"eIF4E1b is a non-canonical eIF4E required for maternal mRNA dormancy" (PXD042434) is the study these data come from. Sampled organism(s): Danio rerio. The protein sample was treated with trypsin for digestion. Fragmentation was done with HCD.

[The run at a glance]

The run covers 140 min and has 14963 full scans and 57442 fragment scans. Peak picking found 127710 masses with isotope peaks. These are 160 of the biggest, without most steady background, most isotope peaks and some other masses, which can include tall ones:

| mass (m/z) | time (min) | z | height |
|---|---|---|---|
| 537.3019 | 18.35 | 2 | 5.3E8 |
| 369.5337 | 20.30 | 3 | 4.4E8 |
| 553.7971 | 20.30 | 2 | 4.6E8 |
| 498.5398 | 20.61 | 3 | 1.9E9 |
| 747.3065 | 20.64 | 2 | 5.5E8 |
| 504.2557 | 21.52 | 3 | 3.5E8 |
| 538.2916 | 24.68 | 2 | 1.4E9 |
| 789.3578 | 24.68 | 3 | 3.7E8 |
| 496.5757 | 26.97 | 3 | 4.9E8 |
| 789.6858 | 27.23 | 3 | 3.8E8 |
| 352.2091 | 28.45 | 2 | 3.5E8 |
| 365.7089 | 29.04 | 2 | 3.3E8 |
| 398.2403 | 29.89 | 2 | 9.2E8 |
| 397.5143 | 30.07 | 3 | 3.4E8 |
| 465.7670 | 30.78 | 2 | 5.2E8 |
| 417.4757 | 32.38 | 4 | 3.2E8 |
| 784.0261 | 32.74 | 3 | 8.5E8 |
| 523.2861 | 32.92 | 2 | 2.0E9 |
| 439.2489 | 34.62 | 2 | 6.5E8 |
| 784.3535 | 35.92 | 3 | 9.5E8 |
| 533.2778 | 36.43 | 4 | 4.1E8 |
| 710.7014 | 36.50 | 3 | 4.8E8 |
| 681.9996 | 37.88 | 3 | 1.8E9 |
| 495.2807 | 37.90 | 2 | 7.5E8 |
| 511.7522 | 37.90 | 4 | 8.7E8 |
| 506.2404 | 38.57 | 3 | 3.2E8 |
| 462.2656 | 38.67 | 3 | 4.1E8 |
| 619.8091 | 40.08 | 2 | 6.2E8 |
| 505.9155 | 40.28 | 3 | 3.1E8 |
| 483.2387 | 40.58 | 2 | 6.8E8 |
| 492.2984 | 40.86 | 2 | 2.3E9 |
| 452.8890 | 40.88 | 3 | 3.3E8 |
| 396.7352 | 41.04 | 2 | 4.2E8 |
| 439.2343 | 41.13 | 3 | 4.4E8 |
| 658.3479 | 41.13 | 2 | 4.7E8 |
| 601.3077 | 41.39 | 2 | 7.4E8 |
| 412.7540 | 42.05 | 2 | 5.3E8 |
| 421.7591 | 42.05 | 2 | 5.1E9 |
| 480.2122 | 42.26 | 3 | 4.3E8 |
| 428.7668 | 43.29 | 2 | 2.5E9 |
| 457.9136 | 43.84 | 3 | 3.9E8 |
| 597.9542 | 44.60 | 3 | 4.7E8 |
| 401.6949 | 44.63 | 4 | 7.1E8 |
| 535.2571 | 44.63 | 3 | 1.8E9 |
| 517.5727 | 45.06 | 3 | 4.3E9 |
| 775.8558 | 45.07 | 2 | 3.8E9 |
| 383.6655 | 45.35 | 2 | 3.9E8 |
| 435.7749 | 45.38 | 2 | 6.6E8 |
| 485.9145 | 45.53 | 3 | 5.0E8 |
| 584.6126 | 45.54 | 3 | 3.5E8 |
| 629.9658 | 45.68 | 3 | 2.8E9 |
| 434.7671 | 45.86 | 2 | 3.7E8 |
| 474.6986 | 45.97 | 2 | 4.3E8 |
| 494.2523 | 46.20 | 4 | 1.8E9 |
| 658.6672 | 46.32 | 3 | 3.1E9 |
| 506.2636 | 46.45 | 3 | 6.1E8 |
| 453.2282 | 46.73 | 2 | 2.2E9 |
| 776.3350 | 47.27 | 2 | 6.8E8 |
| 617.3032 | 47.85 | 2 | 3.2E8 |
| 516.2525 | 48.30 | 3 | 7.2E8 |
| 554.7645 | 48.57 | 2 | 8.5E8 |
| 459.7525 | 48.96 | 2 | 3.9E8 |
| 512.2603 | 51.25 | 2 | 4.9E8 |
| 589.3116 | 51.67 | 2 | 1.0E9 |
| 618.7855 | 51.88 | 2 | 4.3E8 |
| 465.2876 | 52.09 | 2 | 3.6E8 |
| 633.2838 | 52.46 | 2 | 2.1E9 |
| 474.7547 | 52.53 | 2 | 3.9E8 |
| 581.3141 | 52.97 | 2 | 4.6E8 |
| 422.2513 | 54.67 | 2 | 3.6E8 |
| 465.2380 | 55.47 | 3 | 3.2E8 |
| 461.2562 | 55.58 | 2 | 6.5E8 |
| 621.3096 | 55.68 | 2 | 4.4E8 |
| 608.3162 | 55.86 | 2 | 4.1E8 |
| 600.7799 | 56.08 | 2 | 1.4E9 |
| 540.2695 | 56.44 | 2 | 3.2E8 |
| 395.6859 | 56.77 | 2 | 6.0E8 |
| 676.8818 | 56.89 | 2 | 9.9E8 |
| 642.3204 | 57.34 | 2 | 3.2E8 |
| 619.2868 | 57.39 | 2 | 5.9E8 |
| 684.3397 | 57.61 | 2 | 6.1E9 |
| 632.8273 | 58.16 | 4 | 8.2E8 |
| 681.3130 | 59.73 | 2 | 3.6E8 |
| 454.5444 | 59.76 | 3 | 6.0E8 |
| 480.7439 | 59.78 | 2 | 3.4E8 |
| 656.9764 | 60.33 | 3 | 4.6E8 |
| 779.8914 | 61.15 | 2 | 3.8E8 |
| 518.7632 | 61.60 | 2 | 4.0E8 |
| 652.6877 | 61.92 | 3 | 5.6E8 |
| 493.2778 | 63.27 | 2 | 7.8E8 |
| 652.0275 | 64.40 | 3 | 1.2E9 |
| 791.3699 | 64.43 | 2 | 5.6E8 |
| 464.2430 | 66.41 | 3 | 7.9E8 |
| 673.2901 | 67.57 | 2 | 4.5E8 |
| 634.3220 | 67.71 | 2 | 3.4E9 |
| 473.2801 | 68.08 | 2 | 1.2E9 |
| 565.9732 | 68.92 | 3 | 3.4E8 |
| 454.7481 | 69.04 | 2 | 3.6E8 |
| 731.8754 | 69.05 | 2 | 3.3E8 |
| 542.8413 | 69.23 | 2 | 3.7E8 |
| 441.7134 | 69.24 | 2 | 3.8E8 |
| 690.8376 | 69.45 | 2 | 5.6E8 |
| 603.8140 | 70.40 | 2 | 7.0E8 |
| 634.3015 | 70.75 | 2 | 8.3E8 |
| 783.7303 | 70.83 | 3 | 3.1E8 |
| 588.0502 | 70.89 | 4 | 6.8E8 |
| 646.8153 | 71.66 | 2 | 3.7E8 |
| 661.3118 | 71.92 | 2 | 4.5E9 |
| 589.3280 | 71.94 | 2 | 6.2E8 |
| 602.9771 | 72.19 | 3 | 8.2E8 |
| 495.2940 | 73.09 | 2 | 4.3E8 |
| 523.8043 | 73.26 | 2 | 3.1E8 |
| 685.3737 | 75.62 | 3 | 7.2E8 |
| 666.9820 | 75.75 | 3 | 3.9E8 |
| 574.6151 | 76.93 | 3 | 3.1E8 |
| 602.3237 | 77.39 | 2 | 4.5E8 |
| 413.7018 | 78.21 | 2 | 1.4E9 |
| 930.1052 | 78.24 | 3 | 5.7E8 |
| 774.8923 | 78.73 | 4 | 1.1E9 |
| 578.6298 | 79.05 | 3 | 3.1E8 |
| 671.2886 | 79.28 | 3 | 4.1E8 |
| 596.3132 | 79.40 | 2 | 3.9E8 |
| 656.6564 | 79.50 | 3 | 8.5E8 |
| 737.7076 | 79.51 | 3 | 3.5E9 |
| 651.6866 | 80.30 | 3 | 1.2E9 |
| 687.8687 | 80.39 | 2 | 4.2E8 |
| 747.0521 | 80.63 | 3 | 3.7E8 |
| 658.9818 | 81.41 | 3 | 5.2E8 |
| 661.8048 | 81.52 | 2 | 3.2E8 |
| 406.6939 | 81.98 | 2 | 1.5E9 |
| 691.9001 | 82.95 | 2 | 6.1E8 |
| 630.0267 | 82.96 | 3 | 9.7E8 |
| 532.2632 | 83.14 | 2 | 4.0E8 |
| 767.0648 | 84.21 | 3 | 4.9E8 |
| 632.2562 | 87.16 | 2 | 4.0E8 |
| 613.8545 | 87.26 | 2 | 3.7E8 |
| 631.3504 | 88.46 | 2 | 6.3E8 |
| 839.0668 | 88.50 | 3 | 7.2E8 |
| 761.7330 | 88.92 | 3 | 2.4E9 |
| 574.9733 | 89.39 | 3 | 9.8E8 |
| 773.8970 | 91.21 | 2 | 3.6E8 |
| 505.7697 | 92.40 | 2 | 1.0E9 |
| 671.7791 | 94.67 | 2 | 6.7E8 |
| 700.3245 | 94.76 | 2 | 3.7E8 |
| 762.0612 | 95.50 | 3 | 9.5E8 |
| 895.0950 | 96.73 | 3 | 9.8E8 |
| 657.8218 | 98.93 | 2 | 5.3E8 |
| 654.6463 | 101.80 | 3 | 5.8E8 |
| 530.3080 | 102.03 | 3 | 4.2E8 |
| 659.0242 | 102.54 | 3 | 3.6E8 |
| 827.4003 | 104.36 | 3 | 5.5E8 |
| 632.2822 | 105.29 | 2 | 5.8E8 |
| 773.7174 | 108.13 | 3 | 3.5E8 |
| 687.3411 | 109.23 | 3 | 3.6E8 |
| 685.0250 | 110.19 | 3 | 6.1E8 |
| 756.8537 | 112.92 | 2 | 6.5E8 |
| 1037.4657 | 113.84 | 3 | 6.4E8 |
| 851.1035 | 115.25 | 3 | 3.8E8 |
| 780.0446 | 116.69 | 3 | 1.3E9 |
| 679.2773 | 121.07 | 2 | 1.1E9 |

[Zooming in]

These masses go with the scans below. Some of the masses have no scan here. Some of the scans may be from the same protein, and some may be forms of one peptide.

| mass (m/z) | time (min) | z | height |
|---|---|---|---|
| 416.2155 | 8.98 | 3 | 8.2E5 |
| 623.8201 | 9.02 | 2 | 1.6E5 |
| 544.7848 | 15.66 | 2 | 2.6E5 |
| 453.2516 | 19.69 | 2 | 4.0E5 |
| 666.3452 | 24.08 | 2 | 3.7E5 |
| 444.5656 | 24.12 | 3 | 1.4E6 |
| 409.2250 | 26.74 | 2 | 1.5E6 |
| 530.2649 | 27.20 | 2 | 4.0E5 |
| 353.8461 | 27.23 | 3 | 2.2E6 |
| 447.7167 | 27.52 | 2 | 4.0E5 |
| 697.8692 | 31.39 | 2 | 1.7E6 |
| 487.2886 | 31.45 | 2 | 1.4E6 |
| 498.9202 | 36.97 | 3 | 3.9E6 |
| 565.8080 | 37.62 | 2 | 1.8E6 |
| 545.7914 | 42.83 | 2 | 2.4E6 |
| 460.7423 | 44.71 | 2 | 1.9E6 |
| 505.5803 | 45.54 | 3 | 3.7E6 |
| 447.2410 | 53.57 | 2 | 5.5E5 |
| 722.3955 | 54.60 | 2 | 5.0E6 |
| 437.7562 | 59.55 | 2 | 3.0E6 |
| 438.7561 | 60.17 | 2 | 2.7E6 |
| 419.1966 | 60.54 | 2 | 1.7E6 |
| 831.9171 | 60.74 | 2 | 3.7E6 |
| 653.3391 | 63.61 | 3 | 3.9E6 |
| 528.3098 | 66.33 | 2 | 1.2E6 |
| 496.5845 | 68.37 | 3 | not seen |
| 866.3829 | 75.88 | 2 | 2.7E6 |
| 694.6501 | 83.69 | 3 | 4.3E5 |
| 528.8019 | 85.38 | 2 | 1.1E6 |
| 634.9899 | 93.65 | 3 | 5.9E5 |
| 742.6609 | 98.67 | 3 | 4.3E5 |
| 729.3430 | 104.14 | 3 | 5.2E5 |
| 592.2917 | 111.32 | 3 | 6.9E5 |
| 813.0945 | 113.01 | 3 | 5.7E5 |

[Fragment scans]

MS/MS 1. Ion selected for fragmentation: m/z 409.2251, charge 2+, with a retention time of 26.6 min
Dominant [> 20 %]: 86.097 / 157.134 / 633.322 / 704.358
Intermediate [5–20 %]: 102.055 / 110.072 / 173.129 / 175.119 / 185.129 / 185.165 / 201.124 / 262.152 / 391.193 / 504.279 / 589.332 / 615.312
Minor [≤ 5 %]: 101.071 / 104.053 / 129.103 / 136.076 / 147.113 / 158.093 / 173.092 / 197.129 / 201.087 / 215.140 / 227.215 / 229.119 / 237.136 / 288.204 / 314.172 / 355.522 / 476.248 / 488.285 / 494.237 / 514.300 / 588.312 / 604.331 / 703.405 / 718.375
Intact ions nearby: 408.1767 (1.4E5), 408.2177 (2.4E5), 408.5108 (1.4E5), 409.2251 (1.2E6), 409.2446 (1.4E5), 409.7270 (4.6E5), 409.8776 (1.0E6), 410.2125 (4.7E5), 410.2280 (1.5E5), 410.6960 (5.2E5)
Peak identities:
immonium L/I	86.10
y6	704.36
y5	633.32
a2	157.13
y4	504.28
b2	185.13
y1	175.12
y2	262.15
y3	391.19
immonium E	102.06
y5-18	615.31
internal AE	201.09
y1-17	158.09
b3	314.17
internal AE-28	173.09
Top candidate: IAELESR (prob. 0.99)
From: General vesicular transport factor p115 (uso1, Q7ZW40)

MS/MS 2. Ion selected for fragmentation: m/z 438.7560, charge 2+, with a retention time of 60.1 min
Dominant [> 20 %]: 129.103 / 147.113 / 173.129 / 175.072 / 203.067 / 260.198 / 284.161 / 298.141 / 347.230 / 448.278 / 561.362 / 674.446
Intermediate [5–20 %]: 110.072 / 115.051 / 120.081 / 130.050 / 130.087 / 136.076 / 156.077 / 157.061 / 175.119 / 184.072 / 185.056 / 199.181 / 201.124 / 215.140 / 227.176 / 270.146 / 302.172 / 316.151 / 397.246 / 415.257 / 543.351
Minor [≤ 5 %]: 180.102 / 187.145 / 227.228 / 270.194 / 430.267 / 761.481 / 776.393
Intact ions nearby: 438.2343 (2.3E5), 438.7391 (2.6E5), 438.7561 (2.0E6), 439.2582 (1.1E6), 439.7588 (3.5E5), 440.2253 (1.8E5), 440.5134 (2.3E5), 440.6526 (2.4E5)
Peak identities:
y5	561.36
y4	448.28
a2	175.07
y6	674.45
y1	147.11
b2	203.07
y3	347.23
b3-18	298.14
y2	260.20
internal SL-28	173.13
y1-18	129.10
internal ITS-18	284.16
internal LI-28	199.18
y1-17	130.09
internal LI	227.18
internal SL	201.12
y5-18	543.35
b3	316.15
b2-18	185.06
internal ITS	302.17
internal SLIT	415.26
internal IT	215.14
y4-18	430.27
internal IT-28	187.15
y7	761.48
Top candidate: DSLITSLK (prob. 0.99)
From: General vesicular transport factor p115 (uso1, Q7ZW40)

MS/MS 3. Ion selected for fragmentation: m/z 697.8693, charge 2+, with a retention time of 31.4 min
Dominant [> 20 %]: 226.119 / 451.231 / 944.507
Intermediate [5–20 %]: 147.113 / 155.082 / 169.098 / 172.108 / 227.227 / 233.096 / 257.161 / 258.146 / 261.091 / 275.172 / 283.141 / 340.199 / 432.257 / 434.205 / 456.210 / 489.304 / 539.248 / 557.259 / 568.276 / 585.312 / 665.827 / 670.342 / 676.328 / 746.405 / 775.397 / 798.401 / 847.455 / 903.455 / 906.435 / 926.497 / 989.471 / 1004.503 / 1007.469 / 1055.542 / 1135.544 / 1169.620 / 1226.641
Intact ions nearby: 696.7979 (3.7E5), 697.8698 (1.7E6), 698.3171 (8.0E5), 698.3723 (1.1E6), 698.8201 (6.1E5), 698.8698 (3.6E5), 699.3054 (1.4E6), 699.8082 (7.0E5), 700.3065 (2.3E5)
Peak identities:
y9	944.51
b3	226.12
b5	451.23
y2-17	258.15
b2	169.10
y1	147.11
y12	1226.64
y2	275.17
internal GPQ	283.14
y2-18	257.16
y4	489.30
y10-17	1055.54
b10	906.44
y7	746.41
b11-18	989.47
y8	847.46
b5-17	434.21
y9-18	926.50
internal GP	155.08
internal PTGAE	456.21
y11	1169.62
y11^2	585.31
internal PTGAET	557.26
Top candidate: PAGPQPTGAETIQK (prob. 0.99)
From: General vesicular transport factor p115 (uso1, Q7ZW40)

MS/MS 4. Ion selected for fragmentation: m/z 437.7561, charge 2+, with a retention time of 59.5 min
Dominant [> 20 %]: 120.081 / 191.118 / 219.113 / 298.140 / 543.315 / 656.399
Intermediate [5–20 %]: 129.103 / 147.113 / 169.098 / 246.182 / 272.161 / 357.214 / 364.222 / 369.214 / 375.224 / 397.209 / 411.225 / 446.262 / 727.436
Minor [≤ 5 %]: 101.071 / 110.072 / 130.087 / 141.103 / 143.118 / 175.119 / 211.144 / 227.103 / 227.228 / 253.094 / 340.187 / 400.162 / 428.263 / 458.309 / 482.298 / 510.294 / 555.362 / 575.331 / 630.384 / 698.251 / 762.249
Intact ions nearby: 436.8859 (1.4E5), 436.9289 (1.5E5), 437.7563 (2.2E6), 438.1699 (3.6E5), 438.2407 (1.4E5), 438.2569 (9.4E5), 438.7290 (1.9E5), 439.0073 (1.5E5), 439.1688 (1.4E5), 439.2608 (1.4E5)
Peak identities:
immonium F	120.08
y5	543.32
b2	219.11
a2	191.12
internal PAE	298.14
y6	656.40
internal PAEV	397.21
y7	727.44
y2	246.18
y5^2	272.16
y1	147.11
internal PA	169.10
y1-18	129.10
y4	446.26
y3-18	357.21
y7^2	364.22
internal LPAE	411.23
y3	375.22
y1-17	130.09
internal PA-28	141.10
internal LP	211.14
Top candidate: FALPAEVK (prob. 0.99)
From: Pre-B-cell leukemia homeobox interacting protein 1b isoform X1 (pbxip1b, A0AC58HGF3)

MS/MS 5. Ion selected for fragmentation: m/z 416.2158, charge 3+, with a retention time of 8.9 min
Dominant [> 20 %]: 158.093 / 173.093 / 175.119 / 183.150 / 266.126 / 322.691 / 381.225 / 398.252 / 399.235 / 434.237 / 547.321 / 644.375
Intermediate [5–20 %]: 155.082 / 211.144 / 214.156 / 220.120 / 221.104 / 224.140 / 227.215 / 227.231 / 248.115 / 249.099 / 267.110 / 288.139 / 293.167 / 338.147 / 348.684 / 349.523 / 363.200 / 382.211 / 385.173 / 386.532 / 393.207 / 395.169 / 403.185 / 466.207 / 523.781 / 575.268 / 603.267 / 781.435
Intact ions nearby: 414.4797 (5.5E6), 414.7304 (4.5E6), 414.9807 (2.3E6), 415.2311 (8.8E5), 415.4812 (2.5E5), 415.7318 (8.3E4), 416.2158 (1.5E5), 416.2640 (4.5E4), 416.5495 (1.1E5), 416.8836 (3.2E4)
Peak identities:
y4	434.24
y1	175.12
y6	644.38
internal PI-28	183.15
y5	547.32
y6^2	322.69
a2	173.09
internal HQ	266.13
y1-17	158.09
y3	363.20
a5	575.27
b5	603.27
internal EH-18	249.10
y7	781.44
b4	466.21
y9^2	523.78
b3	338.15
internal HQH	403.19
internal PI	211.14
y9^3	349.52
internal EHQ	395.17
internal EH	267.11
Top candidate: AEHQHPIATSR (prob. 0.99)
From: Pre-B-cell leukemia homeobox interacting protein 1b isoform X1 (pbxip1b, A0AC58HGF3)

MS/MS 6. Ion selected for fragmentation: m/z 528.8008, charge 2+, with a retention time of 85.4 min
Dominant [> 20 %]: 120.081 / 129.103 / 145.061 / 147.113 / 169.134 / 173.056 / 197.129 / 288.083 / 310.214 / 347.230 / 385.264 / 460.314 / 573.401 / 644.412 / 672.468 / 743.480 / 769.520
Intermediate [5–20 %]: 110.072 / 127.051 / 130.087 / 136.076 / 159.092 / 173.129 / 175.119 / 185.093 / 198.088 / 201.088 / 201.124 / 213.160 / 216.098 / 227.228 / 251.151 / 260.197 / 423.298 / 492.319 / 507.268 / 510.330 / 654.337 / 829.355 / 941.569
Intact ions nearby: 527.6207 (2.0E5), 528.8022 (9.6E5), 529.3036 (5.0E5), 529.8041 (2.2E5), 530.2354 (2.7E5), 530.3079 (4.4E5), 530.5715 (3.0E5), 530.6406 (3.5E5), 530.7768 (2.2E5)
Peak identities:
y7	769.52
b2	173.06
y5	573.40
y7^2	385.26
b3	288.08
y3	347.23
internal PV-28	169.13
y6	672.47
internal PV	197.13
y1	147.11
y4	460.31
internal PVL	310.21
a2	145.06
y1-18	129.10
internal IS	201.12
y1-17	130.09
y2	260.20
internal IS-28	173.13
internal PVLIS	510.33
y9	941.57
internal PVLI	423.30
internal VL	213.16
Top candidate: N(+0.98)GDPVLISLK (prob. 0.99)
From: Coronin-1C-A (coro1ca, B0R0D7)

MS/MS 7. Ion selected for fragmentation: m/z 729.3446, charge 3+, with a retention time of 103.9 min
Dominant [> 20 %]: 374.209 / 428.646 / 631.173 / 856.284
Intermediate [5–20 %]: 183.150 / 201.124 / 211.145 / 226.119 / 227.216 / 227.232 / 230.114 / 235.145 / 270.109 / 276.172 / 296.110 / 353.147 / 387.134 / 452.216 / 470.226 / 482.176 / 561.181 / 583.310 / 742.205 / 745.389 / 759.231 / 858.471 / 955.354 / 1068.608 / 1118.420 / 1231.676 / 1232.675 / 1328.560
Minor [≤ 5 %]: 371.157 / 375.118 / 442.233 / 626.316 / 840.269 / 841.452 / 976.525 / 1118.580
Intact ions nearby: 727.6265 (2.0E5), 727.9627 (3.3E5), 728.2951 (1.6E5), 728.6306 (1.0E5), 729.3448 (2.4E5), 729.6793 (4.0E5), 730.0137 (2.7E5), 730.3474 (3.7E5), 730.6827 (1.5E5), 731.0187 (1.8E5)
Peak identities:
y7	856.28
y5	631.17
y7^2	428.65
internal PLY	374.21
b8	858.47
internal IP	211.15
internal PQ	226.12
internal IP-28	183.15
b7	745.39
internal PGD	270.11
internal PGDTVI	583.31
b10	1068.61
internal PGDTV	470.23
y8	955.35
y9	1118.42
y2	296.11
b11 iso1	1232.68
b11	1231.68
internal PQC[+45.9877]GE	561.18
y11	1328.56
b2	276.17
y6-17	742.21
y6	759.23
y4	482.18
internal TV	201.12
internal PQC[+45.9877]	375.12
internal PGDT	371.16
b8-17	841.45
Top candidate: FKPGDTVIPLYVPQC[+45.9877]GEC[+45.9877]K (prob. 0.90)
From: S-(hydroxymethyl)glutathione dehydrogenase (adh5, Q6NXA6)

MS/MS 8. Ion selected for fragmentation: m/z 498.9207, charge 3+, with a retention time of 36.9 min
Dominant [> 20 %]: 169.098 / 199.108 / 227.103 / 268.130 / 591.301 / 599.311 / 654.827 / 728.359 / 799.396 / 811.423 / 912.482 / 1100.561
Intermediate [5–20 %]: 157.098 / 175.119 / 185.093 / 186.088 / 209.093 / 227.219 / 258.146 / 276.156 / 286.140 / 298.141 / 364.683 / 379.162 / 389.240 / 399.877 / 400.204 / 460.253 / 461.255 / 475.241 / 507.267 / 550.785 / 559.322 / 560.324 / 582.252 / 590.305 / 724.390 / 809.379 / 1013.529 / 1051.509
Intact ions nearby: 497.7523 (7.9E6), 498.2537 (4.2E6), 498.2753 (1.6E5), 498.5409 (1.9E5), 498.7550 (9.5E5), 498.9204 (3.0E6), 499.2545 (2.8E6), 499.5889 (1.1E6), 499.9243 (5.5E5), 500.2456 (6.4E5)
Peak identities:
internal PE-28	199.11
y11^2	599.31
internal PE	227.10
b2	169.10
y7	799.40
y6	728.36
y5	591.30
y12-18^2	654.83
y10	1100.56
y8	912.48
internal PST-18	268.13
y9	1013.53
y10^2	550.79
y6^2	364.68
y3	389.24
internal PS-28	157.10
y13^3	475.24
b3	298.14
internal PS	185.09
internal PST	286.14
y9^2	507.27
y2-18	258.15
y7^2	400.20
y11-18^2	590.31
y11^3	399.88
y2	276.16
internal PE-18	209.09
Top candidate: APEPSTLAHSDLEK (prob. 0.99)
From: Pre-B-cell leukemia homeobox interacting protein 1b isoform X1 (pbxip1b, A0AC58HGF3)

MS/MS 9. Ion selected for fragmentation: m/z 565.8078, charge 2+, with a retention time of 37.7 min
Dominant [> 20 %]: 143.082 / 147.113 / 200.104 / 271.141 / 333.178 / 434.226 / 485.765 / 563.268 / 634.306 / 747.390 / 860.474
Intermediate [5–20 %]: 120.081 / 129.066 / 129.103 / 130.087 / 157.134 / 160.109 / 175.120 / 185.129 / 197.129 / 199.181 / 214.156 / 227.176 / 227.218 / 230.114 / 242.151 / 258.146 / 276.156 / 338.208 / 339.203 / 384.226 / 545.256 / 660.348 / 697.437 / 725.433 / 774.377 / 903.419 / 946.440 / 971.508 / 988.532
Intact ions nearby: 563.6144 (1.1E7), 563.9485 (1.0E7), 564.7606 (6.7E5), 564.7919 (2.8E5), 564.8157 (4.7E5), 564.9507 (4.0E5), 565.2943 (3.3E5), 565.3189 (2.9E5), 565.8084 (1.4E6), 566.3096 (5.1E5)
Peak identities:
y7	747.39
y6	634.31
y8	860.47
b3	271.14
y4	434.23
b2	143.08
y9-18^2	485.77
y5	563.27
y3	333.18
internal AQ	200.10
y1	147.11
y1-18	129.10
y9-17	971.51
internal LA-28	157.13
b4	384.23
internal LL-28	199.18
internal QL-28	214.16
internal LA	185.13
internal LL	227.18
y1-17	130.09
y2	276.16
y9	988.53
y5-18	545.26
y2-18	258.15
internal QL	242.15
Top candidate: AAQLLAETGEK (prob. 0.99)
From: Pre-B-cell leukemia homeobox interacting protein 1b isoform X1 (pbxip1b, A0AC58HGF3)

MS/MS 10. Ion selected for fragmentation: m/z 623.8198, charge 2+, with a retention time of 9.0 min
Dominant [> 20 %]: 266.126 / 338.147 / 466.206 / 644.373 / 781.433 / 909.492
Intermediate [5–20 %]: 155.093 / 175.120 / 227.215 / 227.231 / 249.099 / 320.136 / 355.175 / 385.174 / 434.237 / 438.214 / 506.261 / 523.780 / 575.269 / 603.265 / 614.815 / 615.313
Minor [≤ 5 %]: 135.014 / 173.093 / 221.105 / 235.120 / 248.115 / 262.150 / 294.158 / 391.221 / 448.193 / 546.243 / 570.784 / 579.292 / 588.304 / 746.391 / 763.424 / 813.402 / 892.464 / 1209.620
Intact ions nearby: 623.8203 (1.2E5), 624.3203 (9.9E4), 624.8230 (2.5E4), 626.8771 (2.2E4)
The same neutral mass as scan 5, in a different charge state and at about the same time. Recurring here: that scan's b3, b4, b5, y1, y4, y6, y7 and y9^2.
Peak identities:
y6	644.37
y7	781.43
b3	338.15
y8	909.49
internal HQ	266.13
b4	466.21
y9^2	523.78
b5	603.27
a5	575.27
y4	434.24
b3-18	320.14
y1	175.12
precursor-17^2	615.31
precursor-18^2	614.82
y8-17	892.46
y7^2	391.22
y2	262.15
y10^2	588.30
y7-18	763.42
b4-18	448.19
b7	813.40
y10-18^2	579.29
internal HP	235.12
a2	173.09
Top candidate: AEHQHPIATSR (prob. 0.99)
From: Pre-B-cell leukemia homeobox interacting protein 1b isoform X1 (pbxip1b, A0AC58HGF3)

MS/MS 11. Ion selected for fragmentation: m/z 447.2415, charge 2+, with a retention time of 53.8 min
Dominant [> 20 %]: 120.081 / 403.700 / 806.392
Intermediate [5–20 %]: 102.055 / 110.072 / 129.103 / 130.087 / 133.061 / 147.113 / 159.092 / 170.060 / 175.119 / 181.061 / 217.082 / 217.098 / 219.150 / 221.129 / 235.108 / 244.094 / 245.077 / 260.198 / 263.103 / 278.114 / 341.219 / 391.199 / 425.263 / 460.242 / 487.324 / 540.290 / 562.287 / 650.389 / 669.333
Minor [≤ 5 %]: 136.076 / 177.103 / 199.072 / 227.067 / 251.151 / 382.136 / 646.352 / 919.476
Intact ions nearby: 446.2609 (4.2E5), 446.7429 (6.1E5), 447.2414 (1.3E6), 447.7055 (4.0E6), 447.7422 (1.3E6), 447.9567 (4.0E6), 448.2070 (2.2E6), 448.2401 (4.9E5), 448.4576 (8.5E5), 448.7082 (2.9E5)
Peak identities:
y1	147.11
y5	650.39
y2	260.20
y1-18	129.10
y1-17	130.09
b2	244.09
y4	487.32
b2-17	227.07
immonium Y	136.08
Top candidate: DQYNILK (prob. 0.90)
From: General vesicular transport factor p115 (uso1, Q7ZW40)

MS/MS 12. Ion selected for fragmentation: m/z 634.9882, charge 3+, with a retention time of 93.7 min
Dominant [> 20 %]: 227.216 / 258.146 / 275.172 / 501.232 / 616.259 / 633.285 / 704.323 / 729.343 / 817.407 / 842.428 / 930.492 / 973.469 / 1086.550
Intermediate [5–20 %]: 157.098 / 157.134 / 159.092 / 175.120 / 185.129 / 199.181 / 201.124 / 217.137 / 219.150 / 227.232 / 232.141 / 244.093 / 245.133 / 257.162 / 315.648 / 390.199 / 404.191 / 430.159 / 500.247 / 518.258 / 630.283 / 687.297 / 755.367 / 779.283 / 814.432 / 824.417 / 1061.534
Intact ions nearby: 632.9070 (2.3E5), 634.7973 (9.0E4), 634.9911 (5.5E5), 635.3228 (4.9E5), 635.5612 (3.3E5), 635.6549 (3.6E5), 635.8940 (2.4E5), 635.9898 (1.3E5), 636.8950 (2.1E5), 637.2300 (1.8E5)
Peak identities:
y6	704.32
b7	842.43
b8	973.47
y7	817.41
b6	729.34
y5	633.29
b9	1086.55
y8	930.49
b2	258.15
b5	616.26
y2	275.17
b4	501.23
y4	518.26
internal QD	244.09
y3	390.20
internal LM-28	217.14
y9	1061.53
y2-18	257.16
internal LA-28	157.13
internal ADQD	430.16
internal LM	245.13
b7-18	824.42
a7	814.43
y6-17	687.30
internal LA	185.13
y4-18	500.25
Top candidate: KEQDDLLMLLADQDQK (prob. 0.99)
From: General vesicular transport factor p115 (uso1, Q7ZW40)

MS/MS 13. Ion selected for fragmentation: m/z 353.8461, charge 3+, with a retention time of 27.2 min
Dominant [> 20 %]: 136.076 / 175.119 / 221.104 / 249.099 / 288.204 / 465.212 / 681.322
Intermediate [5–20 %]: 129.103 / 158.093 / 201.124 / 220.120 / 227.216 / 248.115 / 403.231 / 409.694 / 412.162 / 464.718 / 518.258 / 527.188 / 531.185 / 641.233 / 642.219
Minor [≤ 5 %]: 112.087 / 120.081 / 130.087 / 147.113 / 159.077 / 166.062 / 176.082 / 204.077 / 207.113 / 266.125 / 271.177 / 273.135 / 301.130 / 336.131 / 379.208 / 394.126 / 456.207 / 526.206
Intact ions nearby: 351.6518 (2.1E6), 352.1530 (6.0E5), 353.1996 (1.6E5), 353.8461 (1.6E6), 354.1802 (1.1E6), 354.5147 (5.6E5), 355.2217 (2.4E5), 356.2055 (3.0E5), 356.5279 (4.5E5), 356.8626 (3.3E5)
Peak identities:
y2	288.20
y5	681.32
y7-17^2	465.21
immonium Y	136.08
y1	175.12
y7-18^2	464.72
y4	518.26
y6^2	409.69
y3	403.23
y1-17	158.09
internal HYDD	531.19
y2-17	271.18
internal YDD	394.13
internal QH	266.13
b3	379.21
internal HY	301.13
immonium R-17	112.09
internal HY-28	273.14
Top candidate: IQHYDDLR (prob. 0.99)
From: Pre-B-cell leukemia homeobox interacting protein 1b isoform X1 (pbxip1b, A0AC58HGF3)

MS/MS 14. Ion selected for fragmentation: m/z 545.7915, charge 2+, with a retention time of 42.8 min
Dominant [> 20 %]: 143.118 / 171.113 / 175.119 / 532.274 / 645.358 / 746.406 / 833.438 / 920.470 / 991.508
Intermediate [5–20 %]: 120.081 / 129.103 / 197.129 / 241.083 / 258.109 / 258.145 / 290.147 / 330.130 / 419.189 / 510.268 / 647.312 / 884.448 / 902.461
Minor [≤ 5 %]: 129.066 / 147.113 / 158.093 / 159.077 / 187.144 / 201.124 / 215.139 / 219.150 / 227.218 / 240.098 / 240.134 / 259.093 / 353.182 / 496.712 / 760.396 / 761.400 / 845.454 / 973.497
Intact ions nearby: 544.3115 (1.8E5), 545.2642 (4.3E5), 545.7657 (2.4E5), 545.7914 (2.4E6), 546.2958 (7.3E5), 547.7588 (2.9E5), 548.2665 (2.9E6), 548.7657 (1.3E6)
Peak identities:
y8	920.47
a2	143.12
b2	171.11
y9	991.51
y4	532.27
y1	175.12
y7	833.44
y5	645.36
y6	746.41
y2	290.15
y3	419.19
b3	258.15
internal TL-18	197.13
y8-18	902.46
y9-18	973.50
b3-18	240.13
internal AS	159.08
internal TL-28	187.14
internal TL	215.14
y1-17	158.09
Top candidate: VASSTLLEDR (prob. 0.99)
From: General vesicular transport factor p115 (uso1, Q7ZW40)

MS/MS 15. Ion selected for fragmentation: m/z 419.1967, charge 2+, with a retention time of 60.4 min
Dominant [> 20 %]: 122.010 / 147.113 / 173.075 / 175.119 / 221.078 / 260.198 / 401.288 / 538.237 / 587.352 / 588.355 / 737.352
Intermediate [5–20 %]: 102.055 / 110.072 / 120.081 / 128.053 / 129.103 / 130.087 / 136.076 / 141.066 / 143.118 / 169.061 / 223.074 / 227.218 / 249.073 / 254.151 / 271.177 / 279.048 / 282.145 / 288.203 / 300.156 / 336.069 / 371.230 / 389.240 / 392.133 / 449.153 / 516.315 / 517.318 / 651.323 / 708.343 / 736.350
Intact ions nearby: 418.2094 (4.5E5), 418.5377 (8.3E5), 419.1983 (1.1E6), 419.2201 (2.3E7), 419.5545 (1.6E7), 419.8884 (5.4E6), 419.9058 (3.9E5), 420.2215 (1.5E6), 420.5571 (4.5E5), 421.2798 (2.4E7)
Peak identities:
y4	538.24
y1	147.11
y2	260.20
y3-18	371.23
y1-18	129.10
y1-17	130.09
a1	102.06
b2-18	169.06
b3	300.16
b3-18	282.15
y3	389.24
b4	449.15
y5	651.32
y6	708.34
internal LC[+45.9877]E	392.13
Top candidate: EGLC[+45.9877]EIK (prob. 0.90)
From: Heterogeneous nuclear ribonucleoprotein A/B (hnrnpaba, Q6NYU8)

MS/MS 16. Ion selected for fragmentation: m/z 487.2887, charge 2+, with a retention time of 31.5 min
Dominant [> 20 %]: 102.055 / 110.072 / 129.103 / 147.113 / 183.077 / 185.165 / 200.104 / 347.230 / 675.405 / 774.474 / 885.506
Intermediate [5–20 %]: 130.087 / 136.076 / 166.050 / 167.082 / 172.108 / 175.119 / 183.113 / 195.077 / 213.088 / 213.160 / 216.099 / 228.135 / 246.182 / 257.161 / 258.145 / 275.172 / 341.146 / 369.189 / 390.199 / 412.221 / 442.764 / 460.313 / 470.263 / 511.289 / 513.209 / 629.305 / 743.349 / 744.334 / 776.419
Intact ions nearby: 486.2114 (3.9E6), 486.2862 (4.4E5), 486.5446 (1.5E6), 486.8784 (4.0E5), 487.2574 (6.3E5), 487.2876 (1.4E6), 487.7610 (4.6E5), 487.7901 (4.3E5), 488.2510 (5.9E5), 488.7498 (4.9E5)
Peak identities:
b2	200.10
y7	774.47
y6	675.41
b2-17	183.08
y1	147.11
y1-18	129.10
y3	347.23
y8-17	885.51
internal SQ	216.10
y1-17	130.09
y4	460.31
y8-18^2	442.76
internal QV	228.14
y2	246.18
a2	172.11
Top candidate: AQVSQLTVK (prob. 0.98)
From: Pre-B-cell leukemia homeobox interacting protein 1b isoform X1 (pbxip1b, A0AC58HGF3)

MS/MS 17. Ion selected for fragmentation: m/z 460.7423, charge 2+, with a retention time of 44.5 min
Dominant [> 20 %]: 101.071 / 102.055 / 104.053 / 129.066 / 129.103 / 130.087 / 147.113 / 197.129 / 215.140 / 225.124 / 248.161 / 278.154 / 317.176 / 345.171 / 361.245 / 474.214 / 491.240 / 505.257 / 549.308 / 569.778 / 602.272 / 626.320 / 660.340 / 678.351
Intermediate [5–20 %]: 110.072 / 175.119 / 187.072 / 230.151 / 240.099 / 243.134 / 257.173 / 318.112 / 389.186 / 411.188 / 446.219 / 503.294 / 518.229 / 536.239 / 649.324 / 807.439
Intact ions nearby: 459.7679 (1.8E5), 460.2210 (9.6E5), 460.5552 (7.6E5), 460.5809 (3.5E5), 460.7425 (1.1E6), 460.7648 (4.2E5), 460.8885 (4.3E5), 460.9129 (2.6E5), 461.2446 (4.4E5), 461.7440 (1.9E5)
Peak identities:
a1	102.06
y2	248.16
a2	215.14
y1	147.11
y1-18	129.10
y6	678.35
y5	549.31
y1-17	130.09
y6-18	660.34
b2-18	225.12
y3	361.25
immonium M	104.05
b2	243.13
internal EG	187.07
b4-18	411.19
internal EGM	318.11
y2-18	230.15
Top candidate: ELEGMITK (prob. 0.99)
From: General vesicular transport factor p115 (uso1, Q7ZW40)
Likely also present: RGMEQQLEEMK [z=3] - y2 278.15, b3 345.17, b4 474.21, y4 536.24, b5 602.27, y5 649.32

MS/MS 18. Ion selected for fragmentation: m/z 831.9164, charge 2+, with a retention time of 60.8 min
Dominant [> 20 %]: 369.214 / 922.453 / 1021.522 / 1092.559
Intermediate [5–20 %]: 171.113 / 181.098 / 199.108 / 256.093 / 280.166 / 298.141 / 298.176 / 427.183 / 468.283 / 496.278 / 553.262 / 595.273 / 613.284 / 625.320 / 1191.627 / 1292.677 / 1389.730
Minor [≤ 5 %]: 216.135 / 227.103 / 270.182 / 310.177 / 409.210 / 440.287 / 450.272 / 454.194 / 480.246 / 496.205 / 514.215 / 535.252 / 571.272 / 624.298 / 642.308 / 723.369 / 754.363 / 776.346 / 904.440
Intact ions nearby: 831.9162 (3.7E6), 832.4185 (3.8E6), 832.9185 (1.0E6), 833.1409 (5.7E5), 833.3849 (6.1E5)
Peak identities:
y8	922.45
y10	1092.56
y9	1021.52
internal PTVA	369.21
y11	1191.63
internal PAEE	427.18
internal PT-18	181.10
internal PTV-18	280.17
internal PT	199.11
internal PTV	298.18
internal VA	171.11
y13	1389.73
internal PTVAV	468.28
internal PAEESV	613.28
b6-18	553.26
y4	496.28
y12	1292.68
b3-18	256.09
y5	625.32
internal PAE	298.14
y2	310.18
internal PAEES	514.22
b7-18	624.30
internal EP	227.10
y6	754.36
b8-18	723.37
b5-18	454.19
b6	571.27
internal VAV	270.18
y8-18	904.44
b7	642.31
Top candidate: GSEPTVAVPAEESVYK (prob. 0.99)
From: General vesicular transport factor p115 (uso1, Q7ZW40)

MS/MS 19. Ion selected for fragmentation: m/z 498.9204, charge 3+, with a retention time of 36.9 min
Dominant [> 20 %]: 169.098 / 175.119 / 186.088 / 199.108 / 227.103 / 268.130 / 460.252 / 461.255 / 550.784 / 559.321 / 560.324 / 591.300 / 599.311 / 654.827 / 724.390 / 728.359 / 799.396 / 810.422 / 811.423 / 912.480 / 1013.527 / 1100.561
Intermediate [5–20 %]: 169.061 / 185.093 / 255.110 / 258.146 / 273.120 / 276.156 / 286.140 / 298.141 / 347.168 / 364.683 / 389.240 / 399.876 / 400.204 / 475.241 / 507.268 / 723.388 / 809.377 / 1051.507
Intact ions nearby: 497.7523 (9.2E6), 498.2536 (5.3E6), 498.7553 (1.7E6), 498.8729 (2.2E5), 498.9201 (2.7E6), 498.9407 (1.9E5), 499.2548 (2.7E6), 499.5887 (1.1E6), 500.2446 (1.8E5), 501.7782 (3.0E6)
The same precursor as scan 8 and at about the same time. Recurring here: scan 8's y8, y9, y9^2, y10, y10^2, y11^2, y11^3 and y13^3.
Peak identities:
y11^2	599.31
internal PE-28	199.11
internal PE	227.10
y7	799.40
b2	169.10
y6	728.36
y5	591.30
y10	1100.56
y12-18^2	654.83
y10^2	550.78
y8	912.48
y9	1013.53
internal PST-18	268.13
y6^2	364.68
internal PS	185.09
y3	389.24
y13^3	475.24
y2	276.16
internal PST	286.14
b3	298.14
y11^3	399.88
y7^2	400.20
y9^2	507.27
y2-18	258.15
Top candidate: APEPSTLAHSDLEK (prob. 0.99)
From: Pre-B-cell leukemia homeobox interacting protein 1b isoform X1 (pbxip1b, A0AC58HGF3)

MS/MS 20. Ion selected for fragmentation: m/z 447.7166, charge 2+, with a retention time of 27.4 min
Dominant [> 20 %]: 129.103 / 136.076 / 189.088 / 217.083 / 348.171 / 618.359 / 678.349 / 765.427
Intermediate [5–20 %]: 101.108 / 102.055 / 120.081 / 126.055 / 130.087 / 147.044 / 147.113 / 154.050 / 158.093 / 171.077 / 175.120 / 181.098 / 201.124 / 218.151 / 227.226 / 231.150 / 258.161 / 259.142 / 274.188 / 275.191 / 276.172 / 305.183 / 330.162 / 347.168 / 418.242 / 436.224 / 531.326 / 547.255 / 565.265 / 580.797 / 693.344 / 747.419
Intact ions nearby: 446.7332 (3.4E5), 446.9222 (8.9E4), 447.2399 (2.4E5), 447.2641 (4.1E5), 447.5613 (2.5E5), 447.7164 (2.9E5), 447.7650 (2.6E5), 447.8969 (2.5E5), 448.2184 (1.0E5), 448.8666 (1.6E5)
Peak identities:
y1-18	129.10
a2	189.09
b2	217.08
y6	678.35
y1	147.11
y5	565.27
y2	218.15
y4	436.22
y1-17	130.09
immonium K	101.11
y5-18	547.26
immonium E	102.06
y2-17	201.12
Top candidate: SEIESMAK (prob. 0.99)
From: CAAX prenyl protease (zmpste24, Q802Z1)
Likely also present: KFSLAATR [z=2] - y1 175.12, b2 276.17, y4 418.24, y5 531.33, b6 618.36, y7 765.43

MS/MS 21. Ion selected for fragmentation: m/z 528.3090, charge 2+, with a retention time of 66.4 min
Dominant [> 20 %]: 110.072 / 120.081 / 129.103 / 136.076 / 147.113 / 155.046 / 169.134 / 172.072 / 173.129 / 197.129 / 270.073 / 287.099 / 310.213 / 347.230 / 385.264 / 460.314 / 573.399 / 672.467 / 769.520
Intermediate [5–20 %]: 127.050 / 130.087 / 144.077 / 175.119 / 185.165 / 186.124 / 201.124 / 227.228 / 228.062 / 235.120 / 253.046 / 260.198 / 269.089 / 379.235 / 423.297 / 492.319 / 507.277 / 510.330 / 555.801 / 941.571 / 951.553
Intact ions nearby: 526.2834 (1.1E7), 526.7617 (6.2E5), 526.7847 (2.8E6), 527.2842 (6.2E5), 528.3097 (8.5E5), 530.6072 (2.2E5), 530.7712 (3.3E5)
Relative to scan 6, this peptide measures about 0.98 Da lighter. Shared peaks include that scan's y2, y3, y4, y5, y6, y7, y7^2 and y9. Moved by the same mass: scan 6's b2 to 172.07, b3 to 287.10.
Peak identities:
y7	769.52
y1-18	129.10
internal IS-28	173.13
b2	172.07
y5	573.40
y1	147.11
y7^2	385.26
y3	347.23
internal PV	197.13
b3	287.10
b3-17	270.07
internal PVL	310.21
internal PV-28	169.13
y4	460.31
y6	672.47
b2-17	155.05
y1-17	130.09
internal IS	201.12
a2	144.08
internal PVLIS	510.33
b3-18	269.09
y9	941.57
y2	260.20
internal PVLI	423.30
Top candidate: NGDPVLISLK (prob. 0.99)
From: Coronin-1C-A (coro1ca, B0R0D7)

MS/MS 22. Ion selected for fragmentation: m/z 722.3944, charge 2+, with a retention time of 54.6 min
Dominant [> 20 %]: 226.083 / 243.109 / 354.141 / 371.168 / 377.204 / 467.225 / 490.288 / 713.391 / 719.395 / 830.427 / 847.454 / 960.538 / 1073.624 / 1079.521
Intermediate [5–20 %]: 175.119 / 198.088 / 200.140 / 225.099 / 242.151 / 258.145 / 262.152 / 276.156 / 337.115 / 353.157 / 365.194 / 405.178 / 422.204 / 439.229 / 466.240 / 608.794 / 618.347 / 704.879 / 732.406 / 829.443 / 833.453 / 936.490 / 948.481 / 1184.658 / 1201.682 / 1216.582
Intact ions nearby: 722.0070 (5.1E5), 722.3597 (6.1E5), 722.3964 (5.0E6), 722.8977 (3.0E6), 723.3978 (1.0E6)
Peak identities:
b3-17	354.14
y8	960.54
y7	847.45
y6	719.40
b2	243.11
y9	1073.62
precursor-18^2	713.39
b2-17	226.08
y3	377.20
y7-17	830.43
b3	371.17
b4-17	467.23
y4	490.29
b2-18	225.10
b3-18	353.16
y10	1201.68
y5	618.35
y7-18	829.44
y2-18	258.15
b4-18	466.24
y10-17	1184.66
y2	276.16
b8-18	936.49
internal QL	242.15
Top candidate: QNQLLQTQLTEK (prob. 0.99)
From: General vesicular transport factor p115 (uso1, Q7ZW40)

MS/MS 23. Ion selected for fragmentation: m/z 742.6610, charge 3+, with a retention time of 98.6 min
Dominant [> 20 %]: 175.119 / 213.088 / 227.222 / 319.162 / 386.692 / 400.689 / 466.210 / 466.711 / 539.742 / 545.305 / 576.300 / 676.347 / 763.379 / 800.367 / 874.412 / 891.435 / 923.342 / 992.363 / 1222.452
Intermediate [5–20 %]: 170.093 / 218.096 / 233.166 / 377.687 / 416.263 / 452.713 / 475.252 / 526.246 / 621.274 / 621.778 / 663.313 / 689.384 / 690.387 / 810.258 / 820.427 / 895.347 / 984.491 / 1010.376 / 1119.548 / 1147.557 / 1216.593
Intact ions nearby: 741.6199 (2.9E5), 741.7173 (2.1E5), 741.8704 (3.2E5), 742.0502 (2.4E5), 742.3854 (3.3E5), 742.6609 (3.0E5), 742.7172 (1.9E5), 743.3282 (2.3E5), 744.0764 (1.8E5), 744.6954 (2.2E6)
Peak identities:
y6	763.38
y7	891.44
b11	1222.45
internal PD	213.09
y4	545.31
y5	676.35
y1	175.12
b9-18	992.36
y7-17	874.41
b8	923.34
b9	1010.38
b7	810.26
y3	416.26
a2	233.17
y9	1119.55
y10	1216.59
a8	895.35
Top candidate: IFC[+45.9877]C[+45.9877]HGGLSPDLQSMEQIR (prob. 0.90)
From: Serine/threonine-protein phosphatase (ppp1cb, Q1JPZ8)
Likely also present: EERTFHMFYYMLTGVGDK [z=3] - y3 319.16, y5 475.25, y6 576.30, b5 663.31, y7 689.38, b6 800.37, y8 820.43

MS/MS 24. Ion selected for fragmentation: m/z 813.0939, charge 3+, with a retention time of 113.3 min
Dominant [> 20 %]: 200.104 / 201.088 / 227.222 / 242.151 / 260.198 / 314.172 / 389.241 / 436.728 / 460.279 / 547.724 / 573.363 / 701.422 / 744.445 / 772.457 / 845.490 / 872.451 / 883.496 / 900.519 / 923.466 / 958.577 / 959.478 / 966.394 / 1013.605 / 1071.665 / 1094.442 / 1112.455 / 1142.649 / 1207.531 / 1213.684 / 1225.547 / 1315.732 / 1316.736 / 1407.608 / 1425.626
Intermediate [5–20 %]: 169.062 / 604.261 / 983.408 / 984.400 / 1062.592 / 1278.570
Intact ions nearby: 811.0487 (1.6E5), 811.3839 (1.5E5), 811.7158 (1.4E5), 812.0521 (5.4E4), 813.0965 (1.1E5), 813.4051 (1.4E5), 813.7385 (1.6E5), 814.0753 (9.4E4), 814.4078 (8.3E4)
Peak identities:
y8	872.45
b7	845.49
b8	958.58
y8^2	436.73
y9	959.48
b6	744.45
b9	1071.67
b11	1315.73
Top candidate: RIVLFDTLLEDYSPLNQSGEK (prob. 0.90)
From: CAAX prenyl protease (zmpste24, Q802Z1)

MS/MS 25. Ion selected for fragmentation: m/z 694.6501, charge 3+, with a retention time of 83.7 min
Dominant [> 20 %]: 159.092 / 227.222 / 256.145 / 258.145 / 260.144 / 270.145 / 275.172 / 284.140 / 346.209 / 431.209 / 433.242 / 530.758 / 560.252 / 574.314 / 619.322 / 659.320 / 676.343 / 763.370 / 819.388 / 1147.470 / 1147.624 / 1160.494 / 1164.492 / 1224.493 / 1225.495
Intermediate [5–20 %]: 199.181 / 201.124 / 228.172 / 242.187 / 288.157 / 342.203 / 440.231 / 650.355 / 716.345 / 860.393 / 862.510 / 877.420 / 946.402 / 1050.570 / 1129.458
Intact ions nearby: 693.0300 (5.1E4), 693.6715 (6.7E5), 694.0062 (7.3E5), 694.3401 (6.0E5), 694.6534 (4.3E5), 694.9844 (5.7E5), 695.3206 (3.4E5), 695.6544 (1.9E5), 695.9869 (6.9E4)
Peak identities:
y6	676.34
internal PW	284.14
y4	433.24
immonium W	159.09
y7	763.37
internal PWFE	560.25
internal PW-28	256.15
y5	619.32
internal PWF	431.21
y11	1164.49
y3	346.21
y2-17	258.15
y11-17	1147.47
b2	260.14
y6-17	659.32
y2	275.17
b6	819.39
y8	877.42
internal PWFEVG	716.35
y8-17	860.39
Top candidate: MKPWFEVGDDNSGWSAQK (prob. 0.99)
From: General vesicular transport factor p115 (uso1, Q7ZW40)

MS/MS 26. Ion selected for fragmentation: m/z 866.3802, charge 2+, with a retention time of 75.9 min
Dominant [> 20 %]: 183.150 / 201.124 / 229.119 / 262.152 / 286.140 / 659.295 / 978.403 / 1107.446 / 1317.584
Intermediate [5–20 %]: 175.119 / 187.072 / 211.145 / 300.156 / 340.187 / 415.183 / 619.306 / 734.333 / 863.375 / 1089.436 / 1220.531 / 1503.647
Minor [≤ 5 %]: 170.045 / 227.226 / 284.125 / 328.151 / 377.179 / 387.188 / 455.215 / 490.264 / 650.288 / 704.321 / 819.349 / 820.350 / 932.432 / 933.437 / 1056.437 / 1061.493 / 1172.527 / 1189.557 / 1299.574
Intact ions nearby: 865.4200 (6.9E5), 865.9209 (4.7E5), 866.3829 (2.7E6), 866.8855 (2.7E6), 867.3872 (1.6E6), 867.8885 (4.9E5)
Peak identities:
y11	1317.58
y9	1107.45
a2	201.12
y2	262.15
y11^2	659.30
b2	229.12
b3	286.14
internal PI-28	183.15
y8	978.40
internal GE	187.07
y7	863.38
y10	1220.53
internal PI	211.15
y5	619.31
y6	734.33
y13	1503.65
internal LGE	300.16
internal EPI	340.19
y9-18	1089.44
b4	415.18
y1	175.12
a4	387.19
internal PIED	455.22
y3	377.18
y4	490.26
internal GEP	284.13
y11-18	1299.57
y11-18^2	650.29
Top candidate: DLGEPIEDEDELDSR (prob. 0.99)
From: General vesicular transport factor p115 (uso1, Q7ZW40)

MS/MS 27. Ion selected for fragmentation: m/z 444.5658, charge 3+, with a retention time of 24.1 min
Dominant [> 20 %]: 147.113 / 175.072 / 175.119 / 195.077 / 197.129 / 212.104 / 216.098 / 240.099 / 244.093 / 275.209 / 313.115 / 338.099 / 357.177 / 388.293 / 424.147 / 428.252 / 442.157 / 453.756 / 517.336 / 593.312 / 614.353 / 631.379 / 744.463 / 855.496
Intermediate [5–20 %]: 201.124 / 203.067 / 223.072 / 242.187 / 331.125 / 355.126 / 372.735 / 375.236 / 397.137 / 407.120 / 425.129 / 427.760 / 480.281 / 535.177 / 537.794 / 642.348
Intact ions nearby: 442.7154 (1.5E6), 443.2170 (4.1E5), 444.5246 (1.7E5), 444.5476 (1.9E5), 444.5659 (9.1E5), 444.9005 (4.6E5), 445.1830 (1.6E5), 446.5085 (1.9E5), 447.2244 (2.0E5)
Peak identities:
y5	631.38
b2-18	240.10
y6	744.46
y1	147.11
y2	275.21
internal QD	244.09
y4	517.34
internal INE	357.18
internal SQ	216.10
y3	388.29
internal DS-28	175.07
y7-17^2	428.25
b4-18	442.16
y5-17	614.35
internal QDS-18	313.12
y10-17^2	593.31
y7-17	855.50
b3-18	355.13
y8^2	480.28
internal LK	242.19
internal DS	203.07
y9^2	537.79
y6^2	372.74
internal QDS	331.13
y7-18^2	427.76
Top candidate: EQDSQINELKK (prob. 0.99)
From: General vesicular transport factor p115 (uso1, Q7ZW40)

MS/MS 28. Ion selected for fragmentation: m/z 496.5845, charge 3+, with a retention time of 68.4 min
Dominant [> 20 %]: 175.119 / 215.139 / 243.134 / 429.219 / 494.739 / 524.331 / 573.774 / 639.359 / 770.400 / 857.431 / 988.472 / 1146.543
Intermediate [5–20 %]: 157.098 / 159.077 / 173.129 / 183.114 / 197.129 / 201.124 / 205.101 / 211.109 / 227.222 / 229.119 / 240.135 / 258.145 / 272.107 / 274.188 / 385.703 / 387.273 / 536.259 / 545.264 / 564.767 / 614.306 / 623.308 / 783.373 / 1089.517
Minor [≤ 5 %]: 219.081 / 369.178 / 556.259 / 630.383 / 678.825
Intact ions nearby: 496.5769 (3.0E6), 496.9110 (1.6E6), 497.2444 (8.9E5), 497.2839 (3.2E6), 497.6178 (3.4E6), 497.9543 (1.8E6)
Peak identities:
y7	857.43
a2	215.14
b2	243.13
y4	524.33
y8	988.47
y5	639.36
y6	770.40
y10	1146.54
y1	175.12
y10^2	573.77
y7^2	429.22
y8^2	494.74
internal EV-28	201.12
internal VG	157.10
y10-18^2	564.77
internal VGT	258.15
y2	274.19
y3	387.27
internal GT	159.08
y9^2	545.26
y9-18^2	536.26
y11^2	623.31
internal VGT-18	240.14
y6^2	385.70
y9	1089.52
y11-18^2	614.31
internal EV-18	211.11
internal EV	229.12
y12-18^2	678.83
internal MS	219.08
Top candidate: LEVGTMSMDHLVR (prob. 0.99)
From: General vesicular transport factor p115 (uso1, Q7ZW40)

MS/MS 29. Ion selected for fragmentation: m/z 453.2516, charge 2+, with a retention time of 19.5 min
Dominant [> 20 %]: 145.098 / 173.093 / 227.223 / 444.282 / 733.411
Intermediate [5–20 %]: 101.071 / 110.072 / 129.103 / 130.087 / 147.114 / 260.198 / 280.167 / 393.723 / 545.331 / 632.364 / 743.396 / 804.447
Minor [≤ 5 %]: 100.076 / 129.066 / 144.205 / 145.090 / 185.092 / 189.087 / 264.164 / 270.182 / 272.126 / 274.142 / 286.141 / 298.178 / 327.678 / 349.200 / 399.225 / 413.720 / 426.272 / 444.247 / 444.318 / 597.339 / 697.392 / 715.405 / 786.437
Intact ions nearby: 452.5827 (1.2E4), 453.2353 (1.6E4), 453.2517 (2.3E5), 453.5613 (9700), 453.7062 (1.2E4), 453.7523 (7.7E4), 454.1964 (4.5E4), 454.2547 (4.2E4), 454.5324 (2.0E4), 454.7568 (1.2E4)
Peak identities:
a2	145.10
y7	733.41
y4	444.28
b2	173.09
y6	632.36
y5	545.33
y1-18	129.10
y8	804.45
y8-18^2	393.72
y1	147.11
internal PSI-18	280.17
y1-17	130.09
y2	260.20
precursor-18^2	444.25
y8-18	786.44
b3	274.14
internal TS	189.09
internal PSI	298.18
internal STP	286.14
y5-18^2	264.16
y4-18	426.27
internal TPSI	399.23
internal PS	185.09
y7-18	715.41
Top candidate: TATSTPSIK (prob. 0.99)
From: Coronin-1C-A (coro1ca, B0R0D7)

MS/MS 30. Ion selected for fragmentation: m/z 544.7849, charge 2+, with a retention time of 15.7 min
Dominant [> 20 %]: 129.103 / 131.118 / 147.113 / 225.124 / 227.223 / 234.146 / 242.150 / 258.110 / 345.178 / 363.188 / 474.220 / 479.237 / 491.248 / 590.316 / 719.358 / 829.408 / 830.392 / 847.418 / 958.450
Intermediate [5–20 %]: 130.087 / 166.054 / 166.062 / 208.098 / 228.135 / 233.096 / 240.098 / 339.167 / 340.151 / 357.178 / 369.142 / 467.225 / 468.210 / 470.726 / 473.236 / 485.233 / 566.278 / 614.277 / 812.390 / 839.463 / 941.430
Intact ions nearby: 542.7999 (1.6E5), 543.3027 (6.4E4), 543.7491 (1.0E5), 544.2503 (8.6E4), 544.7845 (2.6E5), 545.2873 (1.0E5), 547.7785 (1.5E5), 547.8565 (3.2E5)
Peak identities:
y7-17	830.39
b2	242.15
y7	847.42
y5	590.32
y6	719.36
y2	234.15
y8-17	958.45
y8-18^2	479.24
b2-17	225.12
y1-18	129.10
internal QE	258.11
y3	363.19
y4-17	474.22
y4	491.25
y7-18	829.41
y1	147.11
y3-18	345.18
internal QE-18	240.10
internal QEV	357.18
internal VQ	228.14
y4-18	473.24
y1-17	130.09
internal QEV-18	339.17
Top candidate: LQQEVQESK (prob. 0.99)
From: General vesicular transport factor p115 (uso1, Q7ZW40)

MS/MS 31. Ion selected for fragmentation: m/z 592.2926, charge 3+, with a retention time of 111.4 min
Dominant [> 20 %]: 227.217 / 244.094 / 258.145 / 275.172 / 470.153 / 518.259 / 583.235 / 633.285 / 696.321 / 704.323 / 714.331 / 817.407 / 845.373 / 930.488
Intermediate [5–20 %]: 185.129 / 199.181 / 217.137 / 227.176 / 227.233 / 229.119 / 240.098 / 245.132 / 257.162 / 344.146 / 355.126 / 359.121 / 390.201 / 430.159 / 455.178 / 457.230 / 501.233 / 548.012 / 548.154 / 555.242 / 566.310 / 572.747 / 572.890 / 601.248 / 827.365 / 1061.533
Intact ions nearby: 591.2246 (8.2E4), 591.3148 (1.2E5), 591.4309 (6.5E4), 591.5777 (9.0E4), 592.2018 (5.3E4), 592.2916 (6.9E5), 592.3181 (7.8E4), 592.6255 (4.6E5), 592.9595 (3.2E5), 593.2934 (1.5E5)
Relative to scan 12, the neutral mass is about 128.09 Da lighter. The peaks in common include that scan's y2, y3, y4, y5, y6, y7, y8 and y9. Shifted by that mass: that scan's b6 to 601.25 (b5 here), b7 to 714.33 (b6 here), b8 to 845.37 (b7 here).
Peak identities:
y6	704.32
y7	817.41
y5	633.29
b4-18	470.15
b6	714.33
y2-17	258.15
b5-18	583.24
y8	930.49
b7	845.37
internal QD	244.09
y2	275.17
y4	518.26
b6-18	696.32
b5	601.25
y3	390.20
b2-18	240.10
internal LM-28	217.14
internal LL-28	199.18
internal QDD	359.12
internal DDL	344.15
y4-17	501.23
y2-18	257.16
internal DDLL	457.23
internal LA	185.13
y9	1061.53
internal LL	227.18
b3-18	355.13
internal ADQD	430.16
internal DL	229.12
internal LM	245.13
b7-18	827.37
Top candidate: EQDDLLMLLADQDQK (prob. 0.99)
From: General vesicular transport factor p115 (uso1, Q7ZW40)

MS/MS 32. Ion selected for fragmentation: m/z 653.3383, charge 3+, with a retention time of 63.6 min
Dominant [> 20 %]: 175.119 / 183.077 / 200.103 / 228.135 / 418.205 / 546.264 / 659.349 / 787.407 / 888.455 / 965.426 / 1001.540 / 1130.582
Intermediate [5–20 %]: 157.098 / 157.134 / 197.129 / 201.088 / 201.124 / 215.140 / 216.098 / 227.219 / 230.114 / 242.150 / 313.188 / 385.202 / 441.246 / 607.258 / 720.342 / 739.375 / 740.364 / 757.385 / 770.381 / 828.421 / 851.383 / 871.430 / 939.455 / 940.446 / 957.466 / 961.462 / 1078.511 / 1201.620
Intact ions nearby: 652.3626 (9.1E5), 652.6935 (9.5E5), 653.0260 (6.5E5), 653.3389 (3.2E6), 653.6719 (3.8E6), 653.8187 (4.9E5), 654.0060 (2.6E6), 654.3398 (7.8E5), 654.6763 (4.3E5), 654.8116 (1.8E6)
Peak identities:
y7	888.46
y5	659.35
b2	200.10
y6	787.41
y4	546.26
y8	1001.54
y3	418.21
b2-17	183.08
y1	175.12
y9	1130.58
internal QT	230.11
internal QL	242.15
b9	957.47
b3	313.19
y6-17	770.38
internal IT-18	197.13
b4	441.25
internal IT	215.14
b9-18	939.46
internal QS	216.10
b7	757.39
y7-17	871.43
y10	1201.62
b8	828.42
y6-18^2	385.20
b7-18	739.38
b7-17	740.36
internal AE	201.09
b9-17	940.45
Top candidate: AQLQSQTAEITQLQNER (prob. 0.99)
From: General vesicular transport factor p115 (uso1, Q7ZW40)
Likely also present: GVAINMITEDDK [z=2] - b2 157.10, b3 228.14, y5 607.26, y6 720.34, y7 851.38, y8 965.43, y9 1078.51

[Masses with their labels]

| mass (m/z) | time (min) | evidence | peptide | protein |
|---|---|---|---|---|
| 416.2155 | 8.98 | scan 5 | AEHQHPIATSR | pbxip1b |
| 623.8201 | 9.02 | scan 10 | AEHQHPIATSR | pbxip1b |
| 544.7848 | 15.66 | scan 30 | LQQEVQESK | uso1 |
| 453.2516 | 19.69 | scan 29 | TATSTPSIK | coro1ca |
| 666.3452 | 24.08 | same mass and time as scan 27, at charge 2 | EQDSQINELKK | uso1 |
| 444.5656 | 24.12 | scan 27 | EQDSQINELKK | uso1 |
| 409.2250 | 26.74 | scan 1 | IAELESR | uso1 |
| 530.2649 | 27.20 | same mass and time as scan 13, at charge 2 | IQHYDDLR | pbxip1b |
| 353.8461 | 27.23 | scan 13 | IQHYDDLR | pbxip1b |
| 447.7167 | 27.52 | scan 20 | SEIESMAK | zmpste24 |
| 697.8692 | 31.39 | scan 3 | PAGPQPTGAETIQK | uso1 |
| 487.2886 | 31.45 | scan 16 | AQVSQLTVK | pbxip1b |
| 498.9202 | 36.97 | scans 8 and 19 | APEPSTLAHSDLEK | pbxip1b |
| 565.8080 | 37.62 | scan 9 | AAQLLAETGEK | pbxip1b |
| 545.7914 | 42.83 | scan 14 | VASSTLLEDR | uso1 |
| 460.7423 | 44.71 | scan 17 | ELEGMITK | uso1 |
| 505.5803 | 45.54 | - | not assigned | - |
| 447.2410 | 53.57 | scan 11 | DQYNILK | uso1 |
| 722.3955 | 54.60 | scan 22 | QNQLLQTQLTEK | uso1 |
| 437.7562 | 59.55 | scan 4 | FALPAEVK | pbxip1b |
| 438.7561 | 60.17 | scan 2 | DSLITSLK | uso1 |
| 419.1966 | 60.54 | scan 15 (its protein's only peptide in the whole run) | EGLC[+45.9877]EIK | hnrnpaba (rests on one peptide) |
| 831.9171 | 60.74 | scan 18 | GSEPTVAVPAEESVYK | uso1 |
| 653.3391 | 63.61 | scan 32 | AQLQSQTAEITQLQNER | uso1 |
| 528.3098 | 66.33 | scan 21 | NGDPVLISLK | coro1ca |
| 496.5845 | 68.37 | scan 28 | LEVGTMSMDHLVR | uso1 |
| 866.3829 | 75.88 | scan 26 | DLGEPIEDEDELDSR | uso1 |
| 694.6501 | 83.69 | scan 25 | MKPWFEVGDDNSGWSAQK | uso1 |
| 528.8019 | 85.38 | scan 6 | N(+0.98)GDPVLISLK | coro1ca |
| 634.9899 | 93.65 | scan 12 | KEQDDLLMLLADQDQK | uso1 |
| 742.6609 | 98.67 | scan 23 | IFC[+45.9877]C[+45.9877]HGGLSPDLQSMEQIR | ppp1cb |
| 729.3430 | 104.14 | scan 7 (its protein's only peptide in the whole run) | FKPGDTVIPLYVPQC[+45.9877]GEC[+45.9877]K | adh5 (rests on one peptide) |
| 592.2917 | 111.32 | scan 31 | EQDDLLMLLADQDQK | uso1 |
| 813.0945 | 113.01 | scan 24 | RIVLFDTLLEDYSPLNQSGEK | zmpste24 |

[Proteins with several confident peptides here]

- Scans 1, 2, 3, 11, 12, 14, 17, 18, 22, 25, 26, 27, 28, 30, 31 and 32: 16 peptides of General vesicular transport factor p115 (uso1, Q7ZW40). These scans cover residues 12-25, 30-39, 55-67, 263-280, 628-635, 670-680, 708-714, 754-773, 799-815, 821-836, 839-845, 891-915 and 925-939 of its 956 residues.
- Scans 4, 5, 8, 9, 10, 13, 16 and 19: 6 peptides of Pre-B-cell leukemia homeobox interacting protein 1b isoform X1 (pbxip1b, A0AC58HGF3). These scans cover residues 44-57, 337-347, 409-428, 712-719 and 834-841 of its 860 residues.
- Scans 6, 21 and 29: 2 peptides of Coronin-1C-A (coro1ca, B0R0D7). These scans cover residues 383-392 and 428-436 of its 474 residues.
- Scans 20 and 24: 2 peptides of CAAX prenyl protease (zmpste24, Q802Z1). These scans cover residues 231-238 and 271-291 of its 468 residues.